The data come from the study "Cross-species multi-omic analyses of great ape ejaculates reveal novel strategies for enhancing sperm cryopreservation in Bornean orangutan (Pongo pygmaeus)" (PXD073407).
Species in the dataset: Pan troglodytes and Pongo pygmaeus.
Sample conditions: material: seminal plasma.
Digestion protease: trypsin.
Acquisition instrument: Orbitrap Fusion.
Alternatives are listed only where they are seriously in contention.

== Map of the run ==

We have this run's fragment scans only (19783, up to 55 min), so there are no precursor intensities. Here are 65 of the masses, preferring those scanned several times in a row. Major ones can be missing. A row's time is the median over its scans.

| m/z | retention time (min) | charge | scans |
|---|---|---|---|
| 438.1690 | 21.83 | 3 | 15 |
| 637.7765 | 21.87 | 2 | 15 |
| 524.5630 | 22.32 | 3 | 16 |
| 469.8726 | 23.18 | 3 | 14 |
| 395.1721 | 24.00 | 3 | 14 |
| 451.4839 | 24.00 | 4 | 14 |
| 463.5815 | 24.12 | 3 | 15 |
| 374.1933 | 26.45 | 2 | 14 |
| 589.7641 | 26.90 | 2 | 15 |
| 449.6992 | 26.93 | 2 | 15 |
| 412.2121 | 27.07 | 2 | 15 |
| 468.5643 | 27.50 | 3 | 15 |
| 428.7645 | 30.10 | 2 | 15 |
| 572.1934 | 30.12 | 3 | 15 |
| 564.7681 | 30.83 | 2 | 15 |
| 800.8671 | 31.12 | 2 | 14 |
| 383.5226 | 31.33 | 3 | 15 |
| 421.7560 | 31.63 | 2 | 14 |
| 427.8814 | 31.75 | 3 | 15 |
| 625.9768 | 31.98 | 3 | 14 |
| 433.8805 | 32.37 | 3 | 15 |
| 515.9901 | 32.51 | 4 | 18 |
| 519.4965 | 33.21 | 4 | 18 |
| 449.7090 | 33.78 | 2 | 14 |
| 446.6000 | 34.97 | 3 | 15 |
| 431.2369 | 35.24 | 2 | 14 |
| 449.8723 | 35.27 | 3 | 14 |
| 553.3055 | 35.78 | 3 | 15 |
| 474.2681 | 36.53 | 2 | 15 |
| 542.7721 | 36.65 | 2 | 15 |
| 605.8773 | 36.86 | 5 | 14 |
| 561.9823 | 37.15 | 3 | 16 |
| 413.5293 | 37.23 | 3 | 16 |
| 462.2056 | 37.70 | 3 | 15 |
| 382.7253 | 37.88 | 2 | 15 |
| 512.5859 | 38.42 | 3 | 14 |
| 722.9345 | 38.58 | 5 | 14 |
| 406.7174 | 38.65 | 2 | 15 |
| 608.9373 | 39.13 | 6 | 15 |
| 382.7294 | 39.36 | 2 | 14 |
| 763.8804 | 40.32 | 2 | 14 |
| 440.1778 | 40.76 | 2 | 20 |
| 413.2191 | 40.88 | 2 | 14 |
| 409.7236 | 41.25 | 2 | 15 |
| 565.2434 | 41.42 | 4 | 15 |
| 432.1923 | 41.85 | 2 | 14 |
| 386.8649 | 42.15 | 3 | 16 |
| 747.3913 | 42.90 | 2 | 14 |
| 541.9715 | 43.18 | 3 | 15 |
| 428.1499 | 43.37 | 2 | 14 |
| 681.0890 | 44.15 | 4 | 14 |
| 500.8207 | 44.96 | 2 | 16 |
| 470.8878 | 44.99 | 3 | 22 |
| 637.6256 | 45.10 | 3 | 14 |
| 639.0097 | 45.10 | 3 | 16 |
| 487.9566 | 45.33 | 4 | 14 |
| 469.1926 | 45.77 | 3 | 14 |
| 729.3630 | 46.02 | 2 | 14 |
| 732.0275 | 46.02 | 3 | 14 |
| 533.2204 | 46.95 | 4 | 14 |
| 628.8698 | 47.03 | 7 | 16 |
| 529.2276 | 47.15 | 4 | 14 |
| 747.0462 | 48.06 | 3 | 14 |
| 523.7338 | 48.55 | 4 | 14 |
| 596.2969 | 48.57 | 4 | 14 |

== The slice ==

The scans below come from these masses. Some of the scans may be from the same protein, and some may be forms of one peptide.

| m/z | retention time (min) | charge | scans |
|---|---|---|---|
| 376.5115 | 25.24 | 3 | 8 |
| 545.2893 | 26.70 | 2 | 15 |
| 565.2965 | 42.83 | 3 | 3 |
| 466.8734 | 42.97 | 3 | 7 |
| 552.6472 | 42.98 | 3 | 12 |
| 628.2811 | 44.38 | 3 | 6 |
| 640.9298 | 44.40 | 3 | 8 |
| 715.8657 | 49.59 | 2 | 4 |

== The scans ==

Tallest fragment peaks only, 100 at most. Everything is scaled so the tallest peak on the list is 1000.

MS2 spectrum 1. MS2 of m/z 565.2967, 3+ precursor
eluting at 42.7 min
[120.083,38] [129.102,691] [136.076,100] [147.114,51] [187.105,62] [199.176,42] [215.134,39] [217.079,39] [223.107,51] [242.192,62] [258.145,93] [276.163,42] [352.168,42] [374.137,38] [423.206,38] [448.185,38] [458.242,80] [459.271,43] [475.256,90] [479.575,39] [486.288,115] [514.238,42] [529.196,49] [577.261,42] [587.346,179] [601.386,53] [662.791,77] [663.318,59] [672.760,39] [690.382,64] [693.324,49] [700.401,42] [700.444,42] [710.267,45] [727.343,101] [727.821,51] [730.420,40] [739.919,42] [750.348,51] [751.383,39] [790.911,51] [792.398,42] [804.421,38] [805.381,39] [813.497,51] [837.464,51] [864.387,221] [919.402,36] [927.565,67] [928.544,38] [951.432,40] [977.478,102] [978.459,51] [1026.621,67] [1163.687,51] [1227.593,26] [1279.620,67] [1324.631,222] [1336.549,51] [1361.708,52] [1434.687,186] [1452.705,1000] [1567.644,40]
Candidates:
1. LKPQYLEELPGQLK + a calcium ion in place of two protons (+37.947 Da) (site open), probability 0.30
Source protein: Glutathione S-transferase (CK820_G0043735, A0A6D2X6L8), if the peptide is right
Peak annotations: y12 at 1452.705; y1-H2O at 129.102; b12 at 1434.687; Y immonium at 136.076; y1 at 147.114; y13^2+ at 790.911; y8 at 951.432; y10 at 1227.593

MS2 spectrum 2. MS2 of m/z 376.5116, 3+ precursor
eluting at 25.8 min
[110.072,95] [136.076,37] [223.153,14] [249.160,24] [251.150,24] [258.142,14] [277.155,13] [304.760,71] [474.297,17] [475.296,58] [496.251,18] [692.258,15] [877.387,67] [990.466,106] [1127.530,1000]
Candidates:
1. HLAELNHQK with a calcium ion in place of two protons (+37.947 Da) (unlocalised), probability 0.40
Source protein: Prosaposin (CK820_G0007920, A0A2J8NUP2), if the peptide is right
Peak annotations: precursor at 1127.530; y8 at 990.466; H immonium at 110.072; y7 at 877.387; b2 at 251.150; y2-NH3 at 258.142; a2 at 223.153

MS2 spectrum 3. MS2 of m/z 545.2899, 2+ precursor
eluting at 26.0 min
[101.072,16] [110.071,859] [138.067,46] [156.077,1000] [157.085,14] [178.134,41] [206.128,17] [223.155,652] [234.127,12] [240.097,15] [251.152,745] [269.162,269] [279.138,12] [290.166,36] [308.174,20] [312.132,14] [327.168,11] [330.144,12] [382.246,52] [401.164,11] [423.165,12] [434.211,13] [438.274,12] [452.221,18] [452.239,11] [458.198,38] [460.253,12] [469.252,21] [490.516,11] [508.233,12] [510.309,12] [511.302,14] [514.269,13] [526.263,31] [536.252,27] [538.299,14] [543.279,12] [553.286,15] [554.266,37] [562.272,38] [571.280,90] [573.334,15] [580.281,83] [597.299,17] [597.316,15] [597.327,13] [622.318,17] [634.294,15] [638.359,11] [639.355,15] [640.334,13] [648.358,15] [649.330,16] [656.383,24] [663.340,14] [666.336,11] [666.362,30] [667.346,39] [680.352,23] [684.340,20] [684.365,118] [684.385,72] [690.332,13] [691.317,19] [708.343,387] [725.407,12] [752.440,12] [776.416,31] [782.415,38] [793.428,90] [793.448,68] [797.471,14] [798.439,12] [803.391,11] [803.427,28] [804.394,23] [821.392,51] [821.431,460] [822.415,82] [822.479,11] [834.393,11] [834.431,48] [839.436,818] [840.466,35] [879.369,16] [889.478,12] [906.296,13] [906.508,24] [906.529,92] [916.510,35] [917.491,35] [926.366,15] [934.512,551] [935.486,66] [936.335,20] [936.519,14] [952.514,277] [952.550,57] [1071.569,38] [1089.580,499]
Candidates:
1. HLAELNHQK, probability 0.60
Source protein: Prosaposin (CK820_G0007920, A0A2J8NUP2), if the peptide is right
Peak annotations: H immonium at 110.071; y7 at 839.436; b2 at 251.152; a2 at 223.155; y8-H2O at 934.512; precursor at 1089.580; y7-H2O at 821.431; y8 at 952.514; y7-NH3 at 822.415; y8-NH3 at 935.486; y4 at 526.263; Q immonium at 101.072; y5 at 639.355

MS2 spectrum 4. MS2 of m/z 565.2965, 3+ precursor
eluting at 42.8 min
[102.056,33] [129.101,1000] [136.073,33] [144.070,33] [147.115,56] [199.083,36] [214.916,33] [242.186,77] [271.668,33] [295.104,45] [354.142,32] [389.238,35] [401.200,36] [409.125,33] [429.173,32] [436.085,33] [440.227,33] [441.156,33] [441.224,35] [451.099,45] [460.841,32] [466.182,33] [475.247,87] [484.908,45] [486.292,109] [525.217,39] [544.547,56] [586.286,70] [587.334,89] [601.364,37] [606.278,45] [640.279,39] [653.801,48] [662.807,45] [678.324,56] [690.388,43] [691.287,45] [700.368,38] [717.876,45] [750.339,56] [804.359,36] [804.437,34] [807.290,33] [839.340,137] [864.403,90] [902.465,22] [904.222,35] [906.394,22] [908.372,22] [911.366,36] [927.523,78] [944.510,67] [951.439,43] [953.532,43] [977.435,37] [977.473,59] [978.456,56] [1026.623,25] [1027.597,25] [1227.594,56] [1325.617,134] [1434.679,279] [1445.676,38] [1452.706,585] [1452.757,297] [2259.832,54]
Candidates:
1. LKPQYLEELPGQLK + a calcium ion in place of two protons (+37.947 Da) (site open), probability 0.90
Source protein: Glutathione S-transferase (CK820_G0043735, A0A6D2X6L8)
Peak annotations: y1-H2O at 129.101; y12 at 1452.706; b12 at 1434.679; b2 at 242.186; y1 at 147.115; y11^2+ at 678.324; y10 at 1227.594; y12^3+ at 484.908; y8 at 951.439; E immonium at 102.056; Y immonium at 136.073; y5^2+ at 271.668

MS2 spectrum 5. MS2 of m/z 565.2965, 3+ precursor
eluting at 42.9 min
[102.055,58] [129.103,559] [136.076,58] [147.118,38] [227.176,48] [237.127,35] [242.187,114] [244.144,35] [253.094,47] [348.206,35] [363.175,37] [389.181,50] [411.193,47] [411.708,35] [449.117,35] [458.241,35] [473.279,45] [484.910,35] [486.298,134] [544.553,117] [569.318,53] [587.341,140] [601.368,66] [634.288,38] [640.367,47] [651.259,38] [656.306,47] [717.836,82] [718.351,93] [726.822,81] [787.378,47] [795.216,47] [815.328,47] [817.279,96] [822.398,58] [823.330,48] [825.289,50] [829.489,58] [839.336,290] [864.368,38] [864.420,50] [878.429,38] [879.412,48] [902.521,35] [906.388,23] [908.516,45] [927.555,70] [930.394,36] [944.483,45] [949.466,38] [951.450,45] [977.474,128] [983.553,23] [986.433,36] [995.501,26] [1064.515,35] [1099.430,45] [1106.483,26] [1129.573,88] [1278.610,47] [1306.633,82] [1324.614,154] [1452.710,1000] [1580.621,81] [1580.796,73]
The same precursor as scan 4 and at about the same time. A modification may sit on another residue here, which would move the fragments between the two sites. Shared peaks include that scan's b2, y8 and y12.
Candidates:
1. LKPQYLEELPGQLK with a calcium ion in place of two protons (+37.947 Da); the site is not settled, probability 0.90
Source protein: Glutathione S-transferase (CK820_G0043735, A0A6D2X6L8)
Peak annotations: y12 at 1452.710; y1-H2O at 129.103; b2 at 242.187; y12-NH3^2+ at 718.351; b12^2+ at 717.836; b11 at 1306.633; y13 at 1580.796; E immonium at 102.055; Y immonium at 136.076; y7 at 822.398; int PQY at 389.181; y8 at 951.450; y7^2+ at 411.708; y9 at 1064.515

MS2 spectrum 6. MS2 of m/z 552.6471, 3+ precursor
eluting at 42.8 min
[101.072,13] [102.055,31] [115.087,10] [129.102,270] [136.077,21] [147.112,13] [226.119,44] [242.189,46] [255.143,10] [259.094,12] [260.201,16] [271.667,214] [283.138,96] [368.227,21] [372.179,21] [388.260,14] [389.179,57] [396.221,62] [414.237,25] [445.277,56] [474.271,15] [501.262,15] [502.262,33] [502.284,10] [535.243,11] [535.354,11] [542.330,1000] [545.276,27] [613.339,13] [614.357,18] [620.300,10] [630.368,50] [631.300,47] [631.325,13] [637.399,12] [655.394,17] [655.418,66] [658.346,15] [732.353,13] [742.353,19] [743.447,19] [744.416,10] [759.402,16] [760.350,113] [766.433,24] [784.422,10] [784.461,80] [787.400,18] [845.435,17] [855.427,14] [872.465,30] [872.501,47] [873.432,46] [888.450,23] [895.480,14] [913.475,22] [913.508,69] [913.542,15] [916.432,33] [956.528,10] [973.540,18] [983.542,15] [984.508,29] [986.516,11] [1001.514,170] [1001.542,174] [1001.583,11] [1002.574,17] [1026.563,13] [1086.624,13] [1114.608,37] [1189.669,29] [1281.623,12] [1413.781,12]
Compared with scan 4, this peptide measures about 37.95 Da lighter. The peaks in common include scan 4's b2, y1 and y5^2+. Moved by the same mass: that scan's y8 to 913.508, y10 to 1189.669.
Candidates:
1. LKPQYLEELPGQLK, probability 0.99
Source protein: Glutathione S-transferase (CK820_G0043735, A0A6D2X6L8)
Peak annotations: y5 at 542.330; y1-H2O at 129.102; y5^2+ at 271.667; b8 at 1001.542; y7 at 784.461; y8 at 913.508; y6 at 655.418; y4 at 445.277; b5 at 630.368; b7 at 872.501; b2 at 242.189; int PQ at 226.119; b9 at 1114.608; E immonium at 102.055; b8-NH3 at 984.508; y10 at 1189.669; y7-H2O at 766.433; int LEE at 372.179; Y immonium at 136.077; b6 at 743.447; a8 at 973.540; y2 at 260.201; b8^2+ at 501.262; b8-H2O at 983.542; y8-H2O at 895.480; y3 at 388.260; Q immonium at 101.072; y9 at 1026.563; a9 at 1086.624; b5-NH3 at 613.339; y1 at 147.112; int EE at 259.094; int YLEE at 535.243

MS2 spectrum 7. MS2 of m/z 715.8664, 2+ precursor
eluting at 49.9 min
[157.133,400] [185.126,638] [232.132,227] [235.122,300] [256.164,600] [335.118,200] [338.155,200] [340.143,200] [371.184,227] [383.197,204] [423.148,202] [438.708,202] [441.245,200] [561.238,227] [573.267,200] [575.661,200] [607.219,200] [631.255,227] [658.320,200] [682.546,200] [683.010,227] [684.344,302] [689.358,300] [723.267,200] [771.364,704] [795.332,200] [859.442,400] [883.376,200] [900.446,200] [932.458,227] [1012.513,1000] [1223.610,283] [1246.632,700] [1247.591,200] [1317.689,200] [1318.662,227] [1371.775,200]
Candidates:
1. IAAYLQSDQFFK, probability 0.99
Source protein: Glutathione S-transferase (CK820_G0043735, A0A6D2X6L8)
Peak annotations: y8 at 1012.513; y6 at 771.364; y10 at 1246.632; b2 at 185.126; b3 at 256.164; a2 at 157.133; y5 at 684.344; y3 at 441.245

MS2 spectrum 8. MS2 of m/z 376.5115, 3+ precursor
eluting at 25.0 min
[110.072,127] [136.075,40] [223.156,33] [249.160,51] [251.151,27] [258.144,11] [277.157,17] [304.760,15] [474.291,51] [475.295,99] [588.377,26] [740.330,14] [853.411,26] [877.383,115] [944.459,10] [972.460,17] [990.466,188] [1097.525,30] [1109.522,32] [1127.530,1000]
Candidates:
1. HLAELNHQK with a calcium ion in place of two protons (+37.947 Da); the site is not settled, probability 0.40
Source protein: Prosaposin (CK820_G0007920, A0A2J8NUP2), if the peptide is right
Peak annotations: precursor at 1127.530; y8 at 990.466; H immonium at 110.072; y7 at 877.383; a2 at 223.156; b2 at 251.151; y8-H2O at 972.460; y2-NH3 at 258.144

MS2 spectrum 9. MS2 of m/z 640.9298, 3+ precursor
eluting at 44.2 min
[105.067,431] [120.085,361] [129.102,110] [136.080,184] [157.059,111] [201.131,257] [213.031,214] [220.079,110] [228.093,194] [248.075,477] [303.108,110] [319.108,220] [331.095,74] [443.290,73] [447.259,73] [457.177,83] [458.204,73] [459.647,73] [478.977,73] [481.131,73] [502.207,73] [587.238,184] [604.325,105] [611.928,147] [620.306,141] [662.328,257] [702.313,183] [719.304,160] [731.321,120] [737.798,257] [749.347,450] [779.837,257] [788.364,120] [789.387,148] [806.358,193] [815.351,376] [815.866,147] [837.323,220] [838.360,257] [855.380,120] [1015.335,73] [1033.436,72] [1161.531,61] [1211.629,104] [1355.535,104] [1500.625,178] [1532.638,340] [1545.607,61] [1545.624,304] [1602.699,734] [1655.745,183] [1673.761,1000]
Candidates: not identified

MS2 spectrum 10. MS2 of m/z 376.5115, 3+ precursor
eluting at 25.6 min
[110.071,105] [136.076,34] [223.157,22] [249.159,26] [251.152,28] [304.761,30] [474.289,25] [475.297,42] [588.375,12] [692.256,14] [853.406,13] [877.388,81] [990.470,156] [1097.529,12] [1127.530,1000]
Candidates: none found

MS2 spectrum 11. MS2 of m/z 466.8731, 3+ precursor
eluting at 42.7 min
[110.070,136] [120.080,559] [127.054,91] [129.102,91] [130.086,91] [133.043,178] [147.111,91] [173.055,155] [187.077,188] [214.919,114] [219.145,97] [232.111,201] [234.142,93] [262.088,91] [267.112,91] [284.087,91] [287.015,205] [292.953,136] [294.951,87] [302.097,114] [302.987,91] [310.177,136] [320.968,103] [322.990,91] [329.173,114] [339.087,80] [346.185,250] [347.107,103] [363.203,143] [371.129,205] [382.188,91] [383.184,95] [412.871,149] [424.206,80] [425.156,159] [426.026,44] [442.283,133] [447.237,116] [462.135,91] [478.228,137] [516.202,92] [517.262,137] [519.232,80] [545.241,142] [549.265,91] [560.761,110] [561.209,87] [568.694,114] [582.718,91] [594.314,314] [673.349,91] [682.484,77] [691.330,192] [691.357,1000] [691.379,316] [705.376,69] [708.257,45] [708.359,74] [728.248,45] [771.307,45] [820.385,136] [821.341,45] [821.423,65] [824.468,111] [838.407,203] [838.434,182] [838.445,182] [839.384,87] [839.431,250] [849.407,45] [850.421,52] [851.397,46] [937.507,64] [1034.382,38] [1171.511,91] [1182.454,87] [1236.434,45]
Candidates:
1. DGEC(+57.02)VFPFHYK, probability 0.99
Source protein: Binder of sperm protein homolog 1 (BSPH1, H2QGQ3)
Peak annotations: y5 at 691.357; F immonium at 120.080; y4 at 594.314; y5^2+ at 346.185; y6 at 838.434; C(cam) immonium at 133.043; b2 at 173.055; H immonium at 110.070; y2 at 310.177; y3 at 447.237; b3 at 302.097; y1 at 147.111; y8^2+ at 549.265; y1-NH3 at 130.086; y1-H2O at 129.102; b3-H2O at 284.087; int PFH at 382.188; b4 at 462.135; y7 at 937.507; b6 at 708.257

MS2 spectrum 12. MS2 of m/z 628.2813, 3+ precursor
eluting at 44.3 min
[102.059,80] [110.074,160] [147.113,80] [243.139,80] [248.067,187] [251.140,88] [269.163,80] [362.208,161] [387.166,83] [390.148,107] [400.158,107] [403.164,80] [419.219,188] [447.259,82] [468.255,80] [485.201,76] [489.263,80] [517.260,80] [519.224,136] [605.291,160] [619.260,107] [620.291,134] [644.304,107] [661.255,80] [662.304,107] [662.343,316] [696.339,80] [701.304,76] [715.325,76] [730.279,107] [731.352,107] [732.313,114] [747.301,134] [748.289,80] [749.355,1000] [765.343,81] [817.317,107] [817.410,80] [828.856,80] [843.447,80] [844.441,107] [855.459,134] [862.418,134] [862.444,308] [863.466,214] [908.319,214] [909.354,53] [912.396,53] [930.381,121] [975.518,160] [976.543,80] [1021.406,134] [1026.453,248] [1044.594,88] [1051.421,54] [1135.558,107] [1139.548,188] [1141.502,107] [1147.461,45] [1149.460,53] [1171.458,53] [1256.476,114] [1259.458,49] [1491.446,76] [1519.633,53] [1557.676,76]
Candidates:
1. SC(+57.02)AAAGTEC(+57.02)LISGWGNTK, probability 0.99
Source protein: Trypsin (P00761, Sus scrofa), a common contaminant
Peak annotations: y7 at 749.355; y8 at 862.444; b9 at 908.319; y4 at 419.219; b2 at 248.067; y3 at 362.208; y9 at 975.518; b10 at 1021.406; b4 at 390.148; y6-H2O at 644.304; b7 at 619.260; b8-H2O at 730.279; y7-H2O at 731.352; y8-H2O at 844.441; y10 at 1135.558; y1 at 147.113; int EC(+57.02)L at 403.164; b8 at 748.289

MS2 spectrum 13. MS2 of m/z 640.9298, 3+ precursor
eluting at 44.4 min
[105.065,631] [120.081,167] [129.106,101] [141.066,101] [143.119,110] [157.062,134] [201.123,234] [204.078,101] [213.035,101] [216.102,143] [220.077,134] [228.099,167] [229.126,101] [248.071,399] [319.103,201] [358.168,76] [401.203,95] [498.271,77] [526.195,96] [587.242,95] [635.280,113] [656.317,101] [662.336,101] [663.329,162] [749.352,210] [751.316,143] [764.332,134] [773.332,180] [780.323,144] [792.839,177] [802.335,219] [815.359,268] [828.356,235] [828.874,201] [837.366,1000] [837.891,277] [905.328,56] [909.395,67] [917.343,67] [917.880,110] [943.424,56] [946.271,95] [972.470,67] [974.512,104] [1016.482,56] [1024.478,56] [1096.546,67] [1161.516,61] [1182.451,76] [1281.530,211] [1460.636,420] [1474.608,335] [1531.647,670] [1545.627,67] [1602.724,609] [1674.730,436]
Candidates:
1. SC(+57.02)AAAGTEC(+57.02)LISGWGNTK + a calcium ion in place of two protons (+37.947 Da) (site open), probability 0.40
Source protein: Trypsin (P00761, Sus scrofa), a common contaminant, if the peptide is right
Peak annotations: y16^2+ at 837.366; y14 at 1531.647; y13 at 1460.636; b2 at 248.071; y16-H2O^2+ at 828.356; y7 at 749.352; b3 at 319.103; y15-H2O^2+ at 792.839; a2 at 220.077; y6 at 662.336; b9 at 946.271

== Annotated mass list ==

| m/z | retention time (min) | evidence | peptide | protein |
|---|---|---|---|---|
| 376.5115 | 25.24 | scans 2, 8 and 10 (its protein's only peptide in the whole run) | HLAELNHQK with a calcium ion in place of two protons (+37.947 Da) (unlocalised) (only a guess) | Prosaposin (A0A2J8NUP2), if the peptide is right (rests on one peptide) |
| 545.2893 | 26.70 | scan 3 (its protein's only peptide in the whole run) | HLAELNHQK (uncertain) | Prosaposin (A0A2J8NUP2), if the peptide is right (rests on one peptide) |
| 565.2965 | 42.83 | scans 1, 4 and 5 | LKPQYLEELPGQLK, carrying a calcium ion in place of two protons (+37.947 Da) at an undetermined site | Glutathione S-transferase (A0A6D2X6L8) |
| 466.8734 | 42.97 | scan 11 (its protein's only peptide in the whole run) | DGEC(+57.02)VFPFHYK | BSPH1 (rests on one peptide) |
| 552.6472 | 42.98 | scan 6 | LKPQYLEELPGQLK | Glutathione S-transferase (A0A6D2X6L8) |
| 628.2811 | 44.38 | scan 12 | SC(+57.02)AAAGTEC(+57.02)LISGWGNTK | Trypsin (P00761) of Sus scrofa, a contaminant |
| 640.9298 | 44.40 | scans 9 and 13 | SC(+57.02)AAAGTEC(+57.02)LISGWGNTK with a calcium ion in place of two protons (+37.947 Da); the site is not settled (only a guess) | Trypsin (P00761) of Sus scrofa, a contaminant, if the peptide is right |
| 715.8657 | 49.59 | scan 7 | IAAYLQSDQFFK | Glutathione S-transferase (A0A6D2X6L8) |

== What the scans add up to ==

- Scans 4, 5, 6 and 7: 2 peptides of Glutathione S-transferase (CK820_G0043735, A0A6D2X6L8). These scans cover residues 127-140 and 198-209 of its 225 residues. Scan 1 may belong here too.